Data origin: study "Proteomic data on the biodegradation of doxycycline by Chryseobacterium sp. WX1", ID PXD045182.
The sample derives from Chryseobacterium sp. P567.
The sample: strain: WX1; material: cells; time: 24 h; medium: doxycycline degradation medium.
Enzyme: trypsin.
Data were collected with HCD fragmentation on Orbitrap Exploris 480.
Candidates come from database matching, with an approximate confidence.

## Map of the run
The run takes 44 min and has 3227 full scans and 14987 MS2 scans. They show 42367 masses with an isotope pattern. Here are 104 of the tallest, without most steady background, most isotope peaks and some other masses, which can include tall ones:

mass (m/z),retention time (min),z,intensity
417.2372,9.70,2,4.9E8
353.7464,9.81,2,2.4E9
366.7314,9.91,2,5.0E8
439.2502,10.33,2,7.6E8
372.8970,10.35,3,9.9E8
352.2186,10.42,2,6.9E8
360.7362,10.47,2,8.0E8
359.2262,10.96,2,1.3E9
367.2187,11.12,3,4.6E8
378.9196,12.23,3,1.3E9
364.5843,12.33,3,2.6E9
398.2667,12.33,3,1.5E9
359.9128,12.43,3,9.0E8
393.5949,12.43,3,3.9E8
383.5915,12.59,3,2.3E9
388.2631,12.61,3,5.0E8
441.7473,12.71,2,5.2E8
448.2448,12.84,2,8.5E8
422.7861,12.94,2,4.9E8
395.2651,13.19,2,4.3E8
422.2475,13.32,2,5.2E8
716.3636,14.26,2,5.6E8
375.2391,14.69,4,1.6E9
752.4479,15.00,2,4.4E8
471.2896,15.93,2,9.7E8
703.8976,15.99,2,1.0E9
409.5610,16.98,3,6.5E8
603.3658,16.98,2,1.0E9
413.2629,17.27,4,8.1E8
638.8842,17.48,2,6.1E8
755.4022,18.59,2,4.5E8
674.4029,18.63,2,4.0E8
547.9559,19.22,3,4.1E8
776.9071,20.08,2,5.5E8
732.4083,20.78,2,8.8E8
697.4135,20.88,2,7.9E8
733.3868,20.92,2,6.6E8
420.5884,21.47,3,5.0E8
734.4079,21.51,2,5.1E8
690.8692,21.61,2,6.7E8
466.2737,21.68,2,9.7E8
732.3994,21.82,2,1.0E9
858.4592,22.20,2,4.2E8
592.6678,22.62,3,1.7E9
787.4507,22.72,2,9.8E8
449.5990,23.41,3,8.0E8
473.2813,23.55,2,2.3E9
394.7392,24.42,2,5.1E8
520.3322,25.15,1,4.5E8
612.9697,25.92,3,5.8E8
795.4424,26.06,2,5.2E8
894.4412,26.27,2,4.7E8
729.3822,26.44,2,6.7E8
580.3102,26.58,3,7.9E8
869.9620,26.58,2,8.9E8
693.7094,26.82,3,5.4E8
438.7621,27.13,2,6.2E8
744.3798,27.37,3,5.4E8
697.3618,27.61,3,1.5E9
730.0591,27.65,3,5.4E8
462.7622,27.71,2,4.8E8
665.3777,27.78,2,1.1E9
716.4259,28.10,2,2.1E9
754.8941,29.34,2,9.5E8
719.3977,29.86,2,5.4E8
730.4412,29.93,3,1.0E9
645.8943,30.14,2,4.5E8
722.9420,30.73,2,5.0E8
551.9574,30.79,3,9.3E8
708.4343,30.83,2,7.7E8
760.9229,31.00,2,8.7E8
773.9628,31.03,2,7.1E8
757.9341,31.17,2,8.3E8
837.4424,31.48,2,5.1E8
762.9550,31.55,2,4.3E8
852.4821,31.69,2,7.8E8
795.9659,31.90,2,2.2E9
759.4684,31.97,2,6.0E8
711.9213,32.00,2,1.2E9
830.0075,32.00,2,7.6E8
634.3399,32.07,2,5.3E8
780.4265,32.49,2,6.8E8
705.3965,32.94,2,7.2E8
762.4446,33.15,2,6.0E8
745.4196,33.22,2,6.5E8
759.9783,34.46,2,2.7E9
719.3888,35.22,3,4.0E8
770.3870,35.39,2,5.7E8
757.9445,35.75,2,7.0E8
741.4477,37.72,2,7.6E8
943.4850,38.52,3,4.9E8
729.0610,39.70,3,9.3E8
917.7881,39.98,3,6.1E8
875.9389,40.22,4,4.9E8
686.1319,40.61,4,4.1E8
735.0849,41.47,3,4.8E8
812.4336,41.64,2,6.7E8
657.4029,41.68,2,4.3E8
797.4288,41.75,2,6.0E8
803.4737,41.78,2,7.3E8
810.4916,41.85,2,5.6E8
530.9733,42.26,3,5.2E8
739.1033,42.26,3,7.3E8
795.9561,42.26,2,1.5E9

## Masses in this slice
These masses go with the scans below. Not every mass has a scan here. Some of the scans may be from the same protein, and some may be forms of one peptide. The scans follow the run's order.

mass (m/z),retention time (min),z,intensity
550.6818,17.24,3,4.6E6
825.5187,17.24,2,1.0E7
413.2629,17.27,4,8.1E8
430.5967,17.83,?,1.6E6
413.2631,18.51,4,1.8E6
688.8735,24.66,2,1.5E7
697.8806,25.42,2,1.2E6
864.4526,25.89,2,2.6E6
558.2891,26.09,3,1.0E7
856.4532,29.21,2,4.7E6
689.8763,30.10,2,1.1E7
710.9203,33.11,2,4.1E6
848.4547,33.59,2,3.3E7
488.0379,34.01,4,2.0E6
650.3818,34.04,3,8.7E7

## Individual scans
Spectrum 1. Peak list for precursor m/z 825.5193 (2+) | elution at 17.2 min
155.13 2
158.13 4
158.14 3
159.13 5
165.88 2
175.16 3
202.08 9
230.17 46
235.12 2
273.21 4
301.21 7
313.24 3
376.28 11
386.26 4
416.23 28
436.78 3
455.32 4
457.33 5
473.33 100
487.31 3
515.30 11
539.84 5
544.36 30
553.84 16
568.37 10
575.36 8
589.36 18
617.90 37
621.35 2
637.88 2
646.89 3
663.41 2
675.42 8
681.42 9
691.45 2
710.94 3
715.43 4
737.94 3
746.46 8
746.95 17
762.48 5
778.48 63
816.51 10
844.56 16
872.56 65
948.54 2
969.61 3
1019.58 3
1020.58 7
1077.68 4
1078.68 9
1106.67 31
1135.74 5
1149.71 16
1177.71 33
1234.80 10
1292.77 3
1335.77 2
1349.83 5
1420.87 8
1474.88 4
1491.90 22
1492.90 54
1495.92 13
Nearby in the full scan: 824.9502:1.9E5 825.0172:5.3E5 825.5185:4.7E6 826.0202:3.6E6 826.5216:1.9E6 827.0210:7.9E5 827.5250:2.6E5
Ranked matches:
1. (+229.16)-ADVK(+229.16)PHAPK(+229.16) 99%
Annotation:
155.13 2 ?
158.13 4 ?
158.14 3 ?
159.13 5 ?
165.88 2 ?
175.16 3 ?
202.08 9 ?
230.17 46 cleaved tag
235.12 2 int. PH
273.21 4 a1
301.21 7 b1
313.24 3 ?
376.28 11 y1
386.26 4 ?
416.23 28 b2
436.78 3 b4 2+
455.32 4 y2-H2O
457.33 5 int. VK(+229.16)
473.33 100 y2
487.31 3 a3
515.30 11 b3
539.84 5 ?
544.36 30 y3
553.84 16 b6 2+
568.37 10 y6 2+
575.36 8 ?
589.36 18 b7 2+
617.90 37 y7 2+
621.35 2 ?
637.88 2 b8 2+
646.89 3 ?
663.41 2 y4-H2O
675.42 8 y8 2+
681.42 9 y4
691.45 2 ?
710.94 3 ?
715.43 4 ?
737.94 3 ?
746.46 8 ?
746.95 17 ?
762.48 5 ?
778.48 63 y5
816.51 10 precursor-H2O 2+
844.56 16 a4
872.56 65 b4
948.54 2 ?
969.61 3 b5
1019.58 3 ?
1020.58 7 ?
1077.68 4 ?
1078.68 9 a6
1106.67 31 b6
1135.74 5 y6
1149.71 16 a7
1177.71 33 b7
1234.80 10 y7
1292.77 3 ?
1335.77 2 ?
1349.83 5 y8
1420.87 8 ?
1474.88 4 ?
1491.90 22 ?
1492.90 54 ?
1495.92 13 ?

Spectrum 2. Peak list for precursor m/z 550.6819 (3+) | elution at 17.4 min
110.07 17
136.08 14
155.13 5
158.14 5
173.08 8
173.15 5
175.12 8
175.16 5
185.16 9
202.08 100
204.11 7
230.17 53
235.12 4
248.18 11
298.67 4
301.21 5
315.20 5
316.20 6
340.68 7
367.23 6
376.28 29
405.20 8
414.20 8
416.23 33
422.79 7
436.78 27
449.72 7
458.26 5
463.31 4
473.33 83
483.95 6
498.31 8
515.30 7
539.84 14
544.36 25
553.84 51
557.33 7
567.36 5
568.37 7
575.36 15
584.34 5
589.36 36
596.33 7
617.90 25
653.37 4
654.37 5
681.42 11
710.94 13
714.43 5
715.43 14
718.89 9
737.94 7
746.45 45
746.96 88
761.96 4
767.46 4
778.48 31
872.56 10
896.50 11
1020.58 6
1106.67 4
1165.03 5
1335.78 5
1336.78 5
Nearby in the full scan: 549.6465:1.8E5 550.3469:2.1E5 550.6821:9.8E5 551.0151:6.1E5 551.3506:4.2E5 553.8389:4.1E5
Same neutral mass as scan 1, in a different charge state and at about the same time. The peaks in common include that scan's b7 2+, y1, y2, y3, y4, y5, y6 2+ and y7 2+.
Ranked matches:
1. (+229.16)-ADVK(+229.16)PHAPK(+229.16) 99%
Annotation:
110.07 17 H immonium
136.08 14 ?
155.13 5 ?
158.14 5 ?
173.08 8 ?
173.15 5 ?
175.12 8 ?
175.16 5 ?
185.16 9 ?
202.08 100 ?
204.11 7 ?
230.17 53 cleaved tag
235.12 4 int. PH
248.18 11 ?
298.67 4 ?
301.21 5 b1
315.20 5 ?
316.20 6 ?
340.68 7 ?
367.23 6 ?
376.28 29 y1
405.20 8 ?
414.20 8 ?
416.23 33 b2
422.79 7 ?
436.78 27 b4 2+
449.72 7 ?
458.26 5 ?
463.31 4 ?
473.33 83 y2
483.95 6 ?
498.31 8 ?
515.30 7 b3
539.84 14 ?
544.36 25 y3
553.84 51 b6 2+
557.33 7 ?
567.36 5 ?
568.37 7 y6 2+
575.36 15 ?
584.34 5 ?
589.36 36 b7 2+
596.33 7 ?
617.90 25 y7 2+
653.37 4 ?
654.37 5 ?
681.42 11 y4
710.94 13 ?
714.43 5 ?
715.43 14 ?
718.89 9 ?
737.94 7 ?
746.45 45 ?
746.96 88 ?
761.96 4 ?
767.46 4 ?
778.48 31 y5
872.56 10 b4
896.50 11 ?
1020.58 6 ?
1106.67 4 b6
1165.03 5 ?
1335.78 5 ?
1336.78 5 ?

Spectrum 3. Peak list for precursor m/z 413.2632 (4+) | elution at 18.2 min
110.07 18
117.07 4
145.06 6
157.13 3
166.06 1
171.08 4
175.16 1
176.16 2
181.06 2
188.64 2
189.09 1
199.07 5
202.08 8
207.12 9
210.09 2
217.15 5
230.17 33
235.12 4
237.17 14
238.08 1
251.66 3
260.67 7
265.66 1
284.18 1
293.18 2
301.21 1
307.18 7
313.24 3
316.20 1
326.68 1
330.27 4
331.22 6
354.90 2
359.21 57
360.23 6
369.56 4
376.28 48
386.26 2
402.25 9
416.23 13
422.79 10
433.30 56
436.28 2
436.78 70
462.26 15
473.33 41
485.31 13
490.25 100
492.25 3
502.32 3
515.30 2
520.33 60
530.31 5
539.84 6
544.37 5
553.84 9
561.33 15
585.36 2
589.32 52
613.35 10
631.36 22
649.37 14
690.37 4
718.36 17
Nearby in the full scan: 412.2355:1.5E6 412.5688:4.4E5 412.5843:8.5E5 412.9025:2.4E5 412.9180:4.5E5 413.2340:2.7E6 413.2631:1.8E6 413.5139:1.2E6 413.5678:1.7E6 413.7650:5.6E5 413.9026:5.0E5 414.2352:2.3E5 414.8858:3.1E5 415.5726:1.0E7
The same neutral mass as scan 2, in a different charge state. Recurring here: that scan's b1, b2, b3, b4 2+, b6 2+, y1, y2 and y3.
Ranked matches:
1. (+229.16)-ADVK(+229.16)PHAPK(+229.16) 99%
Annotation:
110.07 18 H immonium
117.07 4 ?
145.06 6 ?
157.13 3 ?
166.06 1 ?
171.08 4 ?
175.16 1 ?
176.16 2 ?
181.06 2 ?
188.64 2 y1 2+
189.09 1 ?
199.07 5 ?
202.08 8 ?
207.12 9 ?
210.09 2 ?
217.15 5 ?
230.17 33 cleaved tag
235.12 4 ?
237.17 14 y2 2+
238.08 1 ?
251.66 3 ?
260.67 7 ?
265.66 1 ?
284.18 1 ?
293.18 2 ?
301.21 1 b1
307.18 7 ?
313.24 3 ?
316.20 1 ?
326.68 1 ?
330.27 4 ?
331.22 6 ?
354.90 2 ?
359.21 57 ?
360.23 6 ?
369.56 4 b6 3+
376.28 48 y1
386.26 2 ?
402.25 9 ?
416.23 13 b2
422.79 10 ?
433.30 56 ?
436.28 2 ?
436.78 70 b4 2+
462.26 15 ?
473.33 41 y2
485.31 13 b5 2+
490.25 100 ?
492.25 3 ?
502.32 3 ?
515.30 2 b3
520.33 60 ?
530.31 5 ?
539.84 6 ?
544.37 5 y3
553.84 9 b6 2+
561.33 15 ?
585.36 2 ?
589.32 52 ?
613.35 10 ?
631.36 22 ?
649.37 14 ?
690.37 4 ?
718.36 17 ?

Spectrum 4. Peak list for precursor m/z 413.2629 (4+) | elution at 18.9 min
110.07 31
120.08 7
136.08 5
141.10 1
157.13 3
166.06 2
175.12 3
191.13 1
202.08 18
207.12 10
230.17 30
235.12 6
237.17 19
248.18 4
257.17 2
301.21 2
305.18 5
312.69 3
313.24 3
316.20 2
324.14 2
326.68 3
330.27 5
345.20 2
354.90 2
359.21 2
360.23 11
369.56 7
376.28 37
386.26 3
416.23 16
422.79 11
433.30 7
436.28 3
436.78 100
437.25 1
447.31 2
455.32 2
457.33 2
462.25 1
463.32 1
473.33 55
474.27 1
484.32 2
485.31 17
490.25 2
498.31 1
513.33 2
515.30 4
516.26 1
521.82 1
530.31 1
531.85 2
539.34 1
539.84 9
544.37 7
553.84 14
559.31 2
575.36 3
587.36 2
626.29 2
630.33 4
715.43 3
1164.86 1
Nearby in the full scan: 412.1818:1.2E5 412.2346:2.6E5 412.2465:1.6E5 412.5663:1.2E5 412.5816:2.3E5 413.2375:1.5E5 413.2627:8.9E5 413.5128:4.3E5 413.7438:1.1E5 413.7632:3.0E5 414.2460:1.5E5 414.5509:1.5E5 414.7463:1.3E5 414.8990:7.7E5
Same precursor as scan 3. The peaks in common include scan 3's b4 2+, b5 2+, b6 2+, b6 3+, y1, y2, y2 2+ and y3.
Ranked matches:
1. (+229.16)-ADVK(+229.16)PHAPK(+229.16) 99%
Annotation:
110.07 31 H immonium
120.08 7 ?
136.08 5 ?
141.10 1 ?
157.13 3 ?
166.06 2 ?
175.12 3 ?
191.13 1 ?
202.08 18 ?
207.12 10 int. PH-CO
230.17 30 cleaved tag
235.12 6 int. PH
237.17 19 y2 2+
248.18 4 ?
257.17 2 ?
301.21 2 b1
305.18 5 ?
312.69 3 ?
313.24 3 ?
316.20 2 ?
324.14 2 ?
326.68 3 ?
330.27 5 ?
345.20 2 ?
354.90 2 ?
359.21 2 ?
360.23 11 ?
369.56 7 b6 3+
376.28 37 y1
386.26 3 ?
416.23 16 b2
422.79 11 ?
433.30 7 ?
436.28 3 ?
436.78 100 b4 2+
437.25 1 ?
447.31 2 ?
455.32 2 y2-H2O
457.33 2 int. VK(+229.16)
462.25 1 ?
463.32 1 ?
473.33 55 y2
474.27 1 ?
484.32 2 ?
485.31 17 b5 2+
490.25 2 ?
498.31 1 ?
513.33 2 ?
515.30 4 b3
516.26 1 ?
521.82 1 ?
530.31 1 ?
531.85 2 ?
539.34 1 ?
539.84 9 ?
544.37 7 y3
553.84 14 b6 2+
559.31 2 ?
575.36 3 ?
587.36 2 ?
626.29 2 ?
630.33 4 ?
715.43 3 ?
1164.86 1 ?

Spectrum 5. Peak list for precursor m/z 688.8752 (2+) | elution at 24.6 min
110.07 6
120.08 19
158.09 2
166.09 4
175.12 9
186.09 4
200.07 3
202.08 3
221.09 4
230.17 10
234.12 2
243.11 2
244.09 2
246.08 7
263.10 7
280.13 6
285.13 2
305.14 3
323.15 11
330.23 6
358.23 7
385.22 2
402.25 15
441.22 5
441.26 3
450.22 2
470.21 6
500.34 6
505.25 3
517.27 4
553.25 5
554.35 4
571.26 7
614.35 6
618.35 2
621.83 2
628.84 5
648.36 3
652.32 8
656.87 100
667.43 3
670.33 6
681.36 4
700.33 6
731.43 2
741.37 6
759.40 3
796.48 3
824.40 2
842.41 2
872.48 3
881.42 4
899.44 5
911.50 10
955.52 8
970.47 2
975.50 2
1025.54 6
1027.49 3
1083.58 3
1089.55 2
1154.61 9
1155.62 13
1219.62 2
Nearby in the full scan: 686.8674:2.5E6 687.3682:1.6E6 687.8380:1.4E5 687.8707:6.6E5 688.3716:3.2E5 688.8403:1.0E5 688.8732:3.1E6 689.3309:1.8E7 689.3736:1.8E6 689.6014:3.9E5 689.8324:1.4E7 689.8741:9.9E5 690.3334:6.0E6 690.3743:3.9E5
Ranked matches:
1. (+229.16)-QM(+15.99)ILEDNIR 90%
Annotation:
110.07 6 ?
120.08 19 ?
158.09 2 y1-NH3
166.09 4 ?
175.12 9 y1
186.09 4 ?
200.07 3 ?
202.08 3 ?
221.09 4 ?
230.17 10 cleaved tag
234.12 2 ?
243.11 2 ?
244.09 2 ?
246.08 7 ?
263.10 7 ?
280.13 6 ?
285.13 2 ?
305.14 3 ?
323.15 11 ?
330.23 6 a1
358.23 7 b1
385.22 2 y3-NH3
402.25 15 y3
441.22 5 ?
441.26 3 b2-CH4SO
450.22 2 ?
470.21 6 ?
500.34 6 ?
505.25 3 ?
517.27 4 y4
553.25 5 ?
554.35 4 b3-CH4SO
571.26 7 ?
614.35 6 ?
618.35 2 b3
621.83 2 ?
628.84 5 ?
648.36 3 ?
652.32 8 ?
656.87 100 precursor-CH4SO 2+
667.43 3 b4-CH4SO
670.33 6 ?
681.36 4 ?
700.33 6 ?
731.43 2 b4
741.37 6 ?
759.40 3 y6
796.48 3 b5-CH4SO
824.40 2 ?
842.41 2 ?
872.48 3 y7
881.42 4 ?
899.44 5 ?
911.50 10 b6-CH4SO
955.52 8 y8-CH4SO
970.47 2 ?
975.50 2 b6
1025.54 6 b7-CH4SO
1027.49 3 ?
1083.58 3 ?
1089.55 2 b7
1154.61 9 ?
1155.62 13 ?
1219.62 2 ?

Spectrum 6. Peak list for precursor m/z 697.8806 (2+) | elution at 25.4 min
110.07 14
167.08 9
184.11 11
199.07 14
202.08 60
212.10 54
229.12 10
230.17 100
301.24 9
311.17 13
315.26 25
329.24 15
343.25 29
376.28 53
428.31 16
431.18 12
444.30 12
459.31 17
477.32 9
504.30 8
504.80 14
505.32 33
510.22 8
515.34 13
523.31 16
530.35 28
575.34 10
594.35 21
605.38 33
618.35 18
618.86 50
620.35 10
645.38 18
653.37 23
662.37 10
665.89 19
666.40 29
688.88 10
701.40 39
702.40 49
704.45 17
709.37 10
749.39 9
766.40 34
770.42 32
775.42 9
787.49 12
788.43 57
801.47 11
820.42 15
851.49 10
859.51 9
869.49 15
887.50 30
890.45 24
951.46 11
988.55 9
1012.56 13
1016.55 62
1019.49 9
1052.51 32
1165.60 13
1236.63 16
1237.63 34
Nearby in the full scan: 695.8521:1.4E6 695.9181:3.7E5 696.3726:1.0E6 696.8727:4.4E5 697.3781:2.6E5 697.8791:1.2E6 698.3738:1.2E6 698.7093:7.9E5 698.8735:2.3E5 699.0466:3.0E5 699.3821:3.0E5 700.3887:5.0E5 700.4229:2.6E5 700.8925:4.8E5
Ranked matches:
1. SDIDIM(+15.99)VGATK(+229.16) 60%
2. SDLDIM(+15.99)VGATK(+229.16) 10%
Annotation (best match):
110.07 14 ?
167.08 9 ?
184.11 11 ?
199.07 14 ?
202.08 60 ?
212.10 54 ?
229.12 10 ?
230.17 100 cleaved tag
301.24 9 ?
311.17 13 ?
315.26 25 ?
329.24 15 ?
343.25 29 ?
376.28 53 y1
428.31 16 ?
431.18 12 b4
444.30 12 ?
459.31 17 y2-H2O
477.32 9 y2
504.30 8 ?
504.80 14 ?
505.32 33 ?
510.22 8 ?
515.34 13 ?
523.31 16 ?
530.35 28 y3-H2O
575.34 10 ?
594.35 21 ?
605.38 33 y4
618.35 18 ?
618.86 50 ?
620.35 10 ?
645.38 18 ?
653.37 23 ?
662.37 10 ?
665.89 19 ?
666.40 29 ?
688.88 10 ?
701.40 39 ?
702.40 49 ?
704.45 17 y5
709.37 10 ?
749.39 9 ?
766.40 34 ?
770.42 32 ?
775.42 9 ?
787.49 12 y6-CH4SO
788.43 57 ?
801.47 11 ?
820.42 15 ?
851.49 10 y6
859.51 9 ?
869.49 15 ?
887.50 30 ?
890.45 24 ?
951.46 11 ?
988.55 9 ?
1012.56 13 ?
1016.55 62 ?
1019.49 9 ?
1052.51 32 ?
1165.60 13 ?
1236.63 16 ?
1237.63 34 ?

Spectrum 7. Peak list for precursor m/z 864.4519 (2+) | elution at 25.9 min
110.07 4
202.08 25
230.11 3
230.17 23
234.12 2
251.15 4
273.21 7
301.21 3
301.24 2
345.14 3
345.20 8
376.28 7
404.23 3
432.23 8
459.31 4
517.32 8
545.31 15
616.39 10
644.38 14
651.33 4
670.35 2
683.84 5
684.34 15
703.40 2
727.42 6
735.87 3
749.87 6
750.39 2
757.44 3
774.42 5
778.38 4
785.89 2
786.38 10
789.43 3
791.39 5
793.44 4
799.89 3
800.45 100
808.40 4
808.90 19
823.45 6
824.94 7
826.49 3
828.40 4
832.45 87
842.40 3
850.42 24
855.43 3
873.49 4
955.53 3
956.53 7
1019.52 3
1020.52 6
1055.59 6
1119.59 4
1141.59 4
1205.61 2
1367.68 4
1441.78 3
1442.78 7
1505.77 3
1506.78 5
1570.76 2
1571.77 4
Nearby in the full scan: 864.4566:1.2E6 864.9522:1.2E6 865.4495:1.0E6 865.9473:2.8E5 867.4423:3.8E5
Ranked matches:
1. (+229.16)-DSIVM(+15.99)VEGEM(+15.99)K(+229.16) 90%
Annotation:
110.07 4 ?
202.08 25 ?
230.11 3 ?
230.17 23 cleaved tag
234.12 2 ?
251.15 4 ?
273.21 7 ?
301.21 3 ?
301.24 2 ?
345.14 3 ?
345.20 8 b1
376.28 7 y1
404.23 3 a2
432.23 8 b2
459.31 4 y2-CH4SO
517.32 8 a3
545.31 15 b3
616.39 10 a4
644.38 14 b4
651.33 4 ?
670.35 2 ?
683.84 5 y10-NH3 2+
684.34 15 ?
703.40 2 ?
727.42 6 b5-CH4SO
735.87 3 ?
749.87 6 ?
750.39 2 ?
757.44 3 ?
774.42 5 y5-CH4SO
778.38 4 ?
785.89 2 ?
786.38 10 ?
789.43 3 ?
791.39 5 ?
793.44 4 ?
799.89 3 ?
800.45 100 ?
808.40 4 ?
808.90 19 ?
823.45 6 ?
824.94 7 ?
826.49 3 b6-CH4SO
828.40 4 ?
832.45 87 precursor-CH4SO 2+
842.40 3 ?
850.42 24 ?
855.43 3 ?
873.49 4 y6-CH4SO
955.53 3 b7-CH4SO
956.53 7 ?
1019.52 3 b7
1020.52 6 y7-CH4SO
1055.59 6 ?
1119.59 4 y8-CH4SO
1141.59 4 b9-CH4SO
1205.61 2 ?
1367.68 4 ?
1441.78 3 ?
1442.78 7 ?
1505.77 3 ?
1506.78 5 ?
1570.76 2 ?
1571.77 4 ?

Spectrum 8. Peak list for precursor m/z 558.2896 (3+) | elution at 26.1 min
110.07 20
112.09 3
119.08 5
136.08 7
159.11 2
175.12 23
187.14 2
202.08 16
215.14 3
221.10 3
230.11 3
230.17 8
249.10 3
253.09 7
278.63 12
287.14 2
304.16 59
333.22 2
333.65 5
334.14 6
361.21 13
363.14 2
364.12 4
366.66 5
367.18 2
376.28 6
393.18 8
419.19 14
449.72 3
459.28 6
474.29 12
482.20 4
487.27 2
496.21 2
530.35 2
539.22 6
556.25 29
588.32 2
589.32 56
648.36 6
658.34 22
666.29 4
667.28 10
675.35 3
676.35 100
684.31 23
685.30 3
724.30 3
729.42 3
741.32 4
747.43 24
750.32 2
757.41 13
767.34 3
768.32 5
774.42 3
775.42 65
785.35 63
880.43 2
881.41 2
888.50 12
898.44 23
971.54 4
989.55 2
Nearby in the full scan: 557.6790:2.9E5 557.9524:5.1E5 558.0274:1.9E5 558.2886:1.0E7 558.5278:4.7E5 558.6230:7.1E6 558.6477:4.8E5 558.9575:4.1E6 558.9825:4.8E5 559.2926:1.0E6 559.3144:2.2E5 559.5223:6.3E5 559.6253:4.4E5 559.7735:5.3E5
Ranked matches:
1. (+229.16)-MIDSVITQHDER 99%
Annotation:
110.07 20 H immonium
112.09 3 R-NH3 immonium
119.08 5 ?
136.08 7 ?
159.11 2 ?
175.12 23 y1
187.14 2 int. IT-CO
202.08 16 ?
215.14 3 int. IT
221.10 3 ?
230.11 3 int. TQ
230.17 8 cleaved tag
249.10 3 ?
253.09 7 int. HD
278.63 12 y4 2+
287.14 2 y2-NH3
304.16 59 y2
333.22 2 a1
333.65 5 y5-H2O 2+
334.14 6 y5-NH3 2+
361.21 13 b1
363.14 2 ?
364.12 4 ?
366.66 5 ?
367.18 2 ?
376.28 6 ?
393.18 8 y6 2+
419.19 14 y3
449.72 3 y7 2+
459.28 6 ?
474.29 12 b2
482.20 4 int. TQHD
487.27 2 ?
496.21 2 ?
530.35 2 ?
539.22 6 y4-NH3
556.25 29 y4
588.32 2 ?
589.32 56 b3
648.36 6 a4
658.34 22 b4-H2O
666.29 4 y5-H2O
667.28 10 y5-NH3
675.35 3 ?
676.35 100 b4
684.31 23 y5
685.30 3 ?
724.30 3 ?
729.42 3 ?
741.32 4 ?
747.43 24 a5
750.32 2 ?
757.41 13 b5-H2O
767.34 3 y6-H2O
768.32 5 y6-NH3
774.42 3 ?
775.42 65 b5
785.35 63 y6
880.43 2 y7-H2O
881.41 2 y7-NH3
888.50 12 b6
898.44 23 y7
971.54 4 b7-H2O
989.55 2 b7

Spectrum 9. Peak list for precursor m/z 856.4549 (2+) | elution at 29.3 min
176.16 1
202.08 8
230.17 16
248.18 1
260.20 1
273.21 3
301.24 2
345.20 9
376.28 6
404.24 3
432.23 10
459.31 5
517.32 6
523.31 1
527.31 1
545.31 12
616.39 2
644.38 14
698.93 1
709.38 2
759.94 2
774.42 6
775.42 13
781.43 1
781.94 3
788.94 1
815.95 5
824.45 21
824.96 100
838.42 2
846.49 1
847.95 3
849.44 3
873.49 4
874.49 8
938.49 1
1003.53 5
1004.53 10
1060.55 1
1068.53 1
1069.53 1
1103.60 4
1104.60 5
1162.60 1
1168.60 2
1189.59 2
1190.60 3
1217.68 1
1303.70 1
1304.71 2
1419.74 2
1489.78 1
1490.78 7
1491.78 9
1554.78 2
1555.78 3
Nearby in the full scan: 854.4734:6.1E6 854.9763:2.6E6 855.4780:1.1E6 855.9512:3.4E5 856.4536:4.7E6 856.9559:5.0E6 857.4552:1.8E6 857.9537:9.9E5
Against scan 7, the neutral mass is about 15.99 Da lighter. The peaks in common include scan 7's b1, b2, b3, b4 and y1. Moved by the same mass: that scan's b7 to 1003.53.
Ranked matches:
1. (+229.16)-DSIVMVEGEM(+15.99)K(+229.16) 99%
Annotation:
176.16 1 ?
202.08 8 ?
230.17 16 cleaved tag
248.18 1 ?
260.20 1 ?
273.21 3 ?
301.24 2 ?
345.20 9 b1
376.28 6 y1
404.24 3 a2
432.23 10 b2
459.31 5 y2-CH4SO
517.32 6 a3
523.31 1 y2
527.31 1 b3-H2O
545.31 12 b3
616.39 2 a4
644.38 14 b4
698.93 1 ?
709.38 2 y4
759.94 2 ?
774.42 6 y5-CH4SO
775.42 13 b5
781.43 1 ?
781.94 3 ?
788.94 1 ?
815.95 5 ?
824.45 21 precursor-CH4SO 2+
824.96 100 ?
838.42 2 y5
846.49 1 a6
847.95 3 precursor-NH3 2+
849.44 3 ?
873.49 4 y6-CH4SO
874.49 8 b6
938.49 1 ?
1003.53 5 b7
1004.53 10 y7-CH4SO
1060.55 1 b8
1068.53 1 y7
1069.53 1 y7 isotope
1103.60 4 y8-CH4SO
1104.60 5 y8-CH4SO isotope
1162.60 1 ?
1168.60 2 ?
1189.59 2 b9
1190.60 3 b9 isotope
1217.68 1 ?
1303.70 1 ?
1304.71 2 ?
1419.74 2 ?
1489.78 1 ?
1490.78 7 ?
1491.78 9 ?
1554.78 2 ?
1555.78 3 ?

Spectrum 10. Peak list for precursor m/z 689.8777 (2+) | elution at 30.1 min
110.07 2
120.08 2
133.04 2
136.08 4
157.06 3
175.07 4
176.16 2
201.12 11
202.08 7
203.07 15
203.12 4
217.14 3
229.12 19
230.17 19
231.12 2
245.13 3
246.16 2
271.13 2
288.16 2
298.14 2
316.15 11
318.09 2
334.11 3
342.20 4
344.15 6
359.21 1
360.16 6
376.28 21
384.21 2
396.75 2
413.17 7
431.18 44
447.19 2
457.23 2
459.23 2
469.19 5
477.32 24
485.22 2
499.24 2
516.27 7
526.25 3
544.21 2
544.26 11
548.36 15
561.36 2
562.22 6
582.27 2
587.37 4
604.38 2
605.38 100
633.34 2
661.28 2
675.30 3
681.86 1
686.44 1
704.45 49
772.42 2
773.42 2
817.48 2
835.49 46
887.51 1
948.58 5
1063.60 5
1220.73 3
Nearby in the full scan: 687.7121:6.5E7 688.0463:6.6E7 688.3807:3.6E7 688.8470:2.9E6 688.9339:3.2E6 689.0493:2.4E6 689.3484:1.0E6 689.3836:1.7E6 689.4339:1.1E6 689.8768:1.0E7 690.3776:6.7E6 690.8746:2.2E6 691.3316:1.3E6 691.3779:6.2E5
Ranked matches:
1. SDIDIMVGATK(+229.16) 80%
2. SDLDIMVGATK(+229.16) 15%
Annotation (best match):
110.07 2 ?
120.08 2 ?
133.04 2 ?
136.08 4 ?
157.06 3 ?
175.07 4 a2
176.16 2 ?
201.12 11 int. DI-CO
202.08 7 ?
203.07 15 b2
203.12 4 int. MV-CO
217.14 3 int. IM-CO
229.12 19 int. DI
230.17 19 cleaved tag
231.12 2 int. MV
245.13 3 int. IM
246.16 2 ?
271.13 2 ?
288.16 2 a3
298.14 2 b3-H2O
316.15 11 b3
318.09 2 ?
334.11 3 ?
342.20 4 int. IDI
344.15 6 int. DID
359.21 1 ?
360.16 6 int. DIM
376.28 21 y1
384.21 2 ?
396.75 2 ?
413.17 7 b4-H2O
431.18 44 b4
447.19 2 ?
457.23 2 int. DIDI
459.23 2 int. DIMV
469.19 5 ?
477.32 24 y2
485.22 2 ?
499.24 2 ?
516.27 7 a5
526.25 3 b5-H2O
544.21 2 ?
544.26 11 b5
548.36 15 y3
561.36 2 ?
562.22 6 ?
582.27 2 ?
587.37 4 y4-H2O
604.38 2 ?
605.38 100 y4
633.34 2 ?
661.28 2 ?
675.30 3 b6
681.86 1 ?
686.44 1 y5-H2O
704.45 49 y5
772.42 2 ?
773.42 2 ?
817.48 2 y6-H2O
835.49 46 y6
887.51 1 ?
948.58 5 y7
1063.60 5 y8
1220.73 3 ?

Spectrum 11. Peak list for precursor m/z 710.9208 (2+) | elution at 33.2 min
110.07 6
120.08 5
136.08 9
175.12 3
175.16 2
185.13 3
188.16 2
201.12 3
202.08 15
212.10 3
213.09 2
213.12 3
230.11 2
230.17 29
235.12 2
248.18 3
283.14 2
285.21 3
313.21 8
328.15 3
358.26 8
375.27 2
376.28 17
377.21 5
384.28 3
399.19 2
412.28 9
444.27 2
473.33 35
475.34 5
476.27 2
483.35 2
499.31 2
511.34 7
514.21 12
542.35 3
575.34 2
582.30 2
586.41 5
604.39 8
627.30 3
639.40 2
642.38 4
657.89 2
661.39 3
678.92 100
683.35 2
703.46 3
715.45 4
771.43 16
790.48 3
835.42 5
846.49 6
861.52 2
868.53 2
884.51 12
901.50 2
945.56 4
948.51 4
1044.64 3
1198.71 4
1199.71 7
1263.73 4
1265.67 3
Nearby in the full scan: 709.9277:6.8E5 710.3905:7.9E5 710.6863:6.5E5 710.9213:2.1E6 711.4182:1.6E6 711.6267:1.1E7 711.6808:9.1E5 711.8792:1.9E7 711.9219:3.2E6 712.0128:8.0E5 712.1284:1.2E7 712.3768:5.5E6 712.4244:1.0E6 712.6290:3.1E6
Ranked matches:
1. (+229.16)-M(+15.99)VVMEIPK(+229.16) 99%
Annotation:
110.07 6 ?
120.08 5 ?
136.08 9 ?
175.12 3 ?
175.16 2 ?
185.13 3 ?
188.16 2 ?
201.12 3 ?
202.08 15 ?
212.10 3 ?
213.09 2 ?
213.12 3 ?
230.11 2 ?
230.17 29 cleaved tag
235.12 2 ?
248.18 3 ?
283.14 2 ?
285.21 3 ?
313.21 8 ?
328.15 3 ?
358.26 8 y1-H2O
375.27 2 ?
376.28 17 y1
377.21 5 b1
384.28 3 ?
399.19 2 ?
412.28 9 b2-CH4SO
444.27 2 ?
473.33 35 y2
475.34 5 ?
476.27 2 b2
483.35 2 ?
499.31 2 ?
511.34 7 b3-CH4SO
514.21 12 ?
542.35 3 ?
575.34 2 b3
582.30 2 ?
586.41 5 y3
604.39 8 ?
627.30 3 ?
639.40 2 ?
642.38 4 b4-CH4SO
657.89 2 ?
661.39 3 ?
678.92 100 precursor-CH4SO 2+
683.35 2 ?
703.46 3 ?
715.45 4 y4
771.43 16 b5-CH4SO
790.48 3 ?
835.42 5 b5
846.49 6 y5
861.52 2 ?
868.53 2 ?
884.51 12 b6-CH4SO
901.50 2 ?
945.56 4 y6
948.51 4 b6
1044.64 3 y7
1198.71 4 ?
1199.71 7 ?
1263.73 4 ?
1265.67 3 ?

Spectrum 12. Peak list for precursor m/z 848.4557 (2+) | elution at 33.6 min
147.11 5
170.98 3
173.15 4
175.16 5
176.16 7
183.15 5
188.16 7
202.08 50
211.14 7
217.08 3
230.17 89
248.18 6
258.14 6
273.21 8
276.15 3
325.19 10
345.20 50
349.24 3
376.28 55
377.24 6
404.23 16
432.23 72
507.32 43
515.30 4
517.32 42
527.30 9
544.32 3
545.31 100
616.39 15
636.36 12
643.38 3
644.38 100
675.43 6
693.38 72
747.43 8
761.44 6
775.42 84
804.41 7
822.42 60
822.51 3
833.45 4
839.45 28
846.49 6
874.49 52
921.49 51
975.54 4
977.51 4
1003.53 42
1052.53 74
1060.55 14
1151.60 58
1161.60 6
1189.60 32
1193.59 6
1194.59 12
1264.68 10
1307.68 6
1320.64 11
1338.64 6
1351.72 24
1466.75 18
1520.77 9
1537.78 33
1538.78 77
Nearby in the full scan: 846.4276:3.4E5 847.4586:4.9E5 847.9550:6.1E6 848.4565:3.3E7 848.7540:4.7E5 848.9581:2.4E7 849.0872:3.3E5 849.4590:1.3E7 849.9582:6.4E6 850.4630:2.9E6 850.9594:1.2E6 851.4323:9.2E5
Compared with scan 9, the neutral mass is about 16.00 Da lighter. The peaks in common include that scan's b3, b4, b5, b6, b7, b8, b9 and y1. Moved by the same mass: scan 9's y2 to 507.32, y4 to 693.38, y5 to 822.42, y7 to 1052.53.
Ranked matches:
1. (+229.16)-DSIVMVEGEMK(+229.16) 99%
Annotation:
147.11 5 ?
170.98 3 ?
173.15 4 ?
175.16 5 ?
176.16 7 ?
183.15 5 ?
188.16 7 ?
202.08 50 ?
211.14 7 ?
217.08 3 ?
230.17 89 cleaved tag
248.18 6 ?
258.14 6 ?
273.21 8 ?
276.15 3 ?
325.19 10 ?
345.20 50 b1
349.24 3 ?
376.28 55 y1
377.24 6 ?
404.23 16 a2
432.23 72 b2
507.32 43 y2
515.30 4 ?
517.32 42 a3
527.30 9 b3-H2O
544.32 3 ?
545.31 100 b3
616.39 15 a4
636.36 12 y3
643.38 3 ?
644.38 100 b4
675.43 6 ?
693.38 72 y4
747.43 8 a5
761.44 6 ?
775.42 84 b5
804.41 7 y5-H2O
822.42 60 y5
822.51 3 ?
833.45 4 ?
839.45 28 precursor-H2O 2+
846.49 6 a6
874.49 52 b6
921.49 51 y6
975.54 4 a7
977.51 4 ?
1003.53 42 b7
1052.53 74 y7
1060.55 14 b8
1151.60 58 y8
1161.60 6 a9
1189.60 32 b9
1193.59 6 ?
1194.59 12 ?
1264.68 10 y9
1307.68 6 ?
1320.64 11 b10
1338.64 6 ?
1351.72 24 y10
1466.75 18 ?
1520.77 9 ?
1537.78 33 ?
1538.78 77 ?

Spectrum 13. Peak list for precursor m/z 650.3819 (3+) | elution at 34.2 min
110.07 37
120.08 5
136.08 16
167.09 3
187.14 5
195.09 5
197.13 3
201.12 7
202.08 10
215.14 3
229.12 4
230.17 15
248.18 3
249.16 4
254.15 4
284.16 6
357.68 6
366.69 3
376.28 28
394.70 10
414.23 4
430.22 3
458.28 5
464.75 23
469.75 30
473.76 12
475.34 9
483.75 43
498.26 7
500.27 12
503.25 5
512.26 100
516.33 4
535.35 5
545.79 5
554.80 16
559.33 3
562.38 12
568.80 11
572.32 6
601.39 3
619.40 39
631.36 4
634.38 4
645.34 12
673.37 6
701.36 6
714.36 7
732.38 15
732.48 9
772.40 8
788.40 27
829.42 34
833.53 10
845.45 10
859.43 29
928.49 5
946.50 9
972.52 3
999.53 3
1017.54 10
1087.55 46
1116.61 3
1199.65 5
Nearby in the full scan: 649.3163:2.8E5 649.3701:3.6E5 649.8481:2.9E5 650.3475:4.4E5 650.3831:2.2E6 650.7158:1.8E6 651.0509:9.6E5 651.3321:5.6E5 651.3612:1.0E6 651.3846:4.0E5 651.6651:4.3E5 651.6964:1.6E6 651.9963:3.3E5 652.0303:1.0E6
Ranked matches:
1. (+229.16)-GETQSLTAVTLGSVK(+229.16) 99%
Annotation:
110.07 37 ?
120.08 5 ?
136.08 16 ?
167.09 3 ?
187.14 5 ?
195.09 5 ?
197.13 3 ?
201.12 7 ?
202.08 10 ?
215.14 3 ?
229.12 4 ?
230.17 15 cleaved tag
248.18 3 ?
249.16 4 ?
254.15 4 ?
284.16 6 ?
357.68 6 ?
366.69 3 ?
376.28 28 y1
394.70 10 ?
414.23 4 ?
430.22 3 ?
458.28 5 ?
464.75 23 ?
469.75 30 ?
473.76 12 ?
475.34 9 y2
483.75 43 ?
498.26 7 ?
500.27 12 ?
503.25 5 ?
512.26 100 ?
516.33 4 ?
535.35 5 ?
545.79 5 ?
554.80 16 ?
559.33 3 ?
562.38 12 y3
568.80 11 ?
572.32 6 ?
601.39 3 y4-H2O
619.40 39 y4
631.36 4 ?
634.38 4 ?
645.34 12 b4
673.37 6 ?
701.36 6 ?
714.36 7 b5-H2O
732.38 15 b5
732.48 9 y5
772.40 8 ?
788.40 27 ?
829.42 34 ?
833.53 10 y6
845.45 10 b6
859.43 29 ?
928.49 5 b7-H2O
946.50 9 b7
972.52 3 ?
999.53 3 b8-H2O
1017.54 10 b8
1087.55 46 ?
1116.61 3 b9
1199.65 5 b10-H2O

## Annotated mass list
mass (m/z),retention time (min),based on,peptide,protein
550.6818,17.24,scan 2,(+229.16)-ADVK(+229.16)PHAPK(+229.16),pnp
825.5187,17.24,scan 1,(+229.16)-ADVK(+229.16)PHAPK(+229.16),pnp
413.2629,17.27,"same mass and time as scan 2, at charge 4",(+229.16)-ADVK(+229.16)PHAPK(+229.16),pnp
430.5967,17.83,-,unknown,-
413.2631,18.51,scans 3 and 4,(+229.16)-ADVK(+229.16)PHAPK(+229.16),pnp
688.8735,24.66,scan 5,(+229.16)-QM(+15.99)ILEDNIR,pnp
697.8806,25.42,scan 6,SDIDIM(+15.99)VGATK(+229.16) (uncertain),"pnp, if the peptide is right"
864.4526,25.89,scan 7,(+229.16)-DSIVM(+15.99)VEGEM(+15.99)K(+229.16),pnp
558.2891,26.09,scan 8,(+229.16)-MIDSVITQHDER,pnp
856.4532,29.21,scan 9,(+229.16)-DSIVMVEGEM(+15.99)K(+229.16),pnp
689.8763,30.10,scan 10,SDIDIMVGATK(+229.16) (I or L uncertain),pnp
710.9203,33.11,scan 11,(+229.16)-M(+15.99)VVMEIPK(+229.16),pnp
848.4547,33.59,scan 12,(+229.16)-DSIVMVEGEMK(+229.16),pnp
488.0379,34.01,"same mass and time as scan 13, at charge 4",(+229.16)-GETQSLTAVTLGSVK(+229.16),pnp
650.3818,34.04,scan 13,(+229.16)-GETQSLTAVTLGSVK(+229.16),pnp

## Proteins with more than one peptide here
- Scans 1, 2, 3, 4, 5, 7, 8, 9, 10, 11, 12 and 13: 7 peptides of Polyribonucleotide nucleotidyltransferase (pnp, A0A411DQJ8, Chryseobacterium indologenes). These scans cover residues 176-197, 315-323, 354-368, 372-383 and 554-570 of its 751 residues. Scan 6 may belong here too.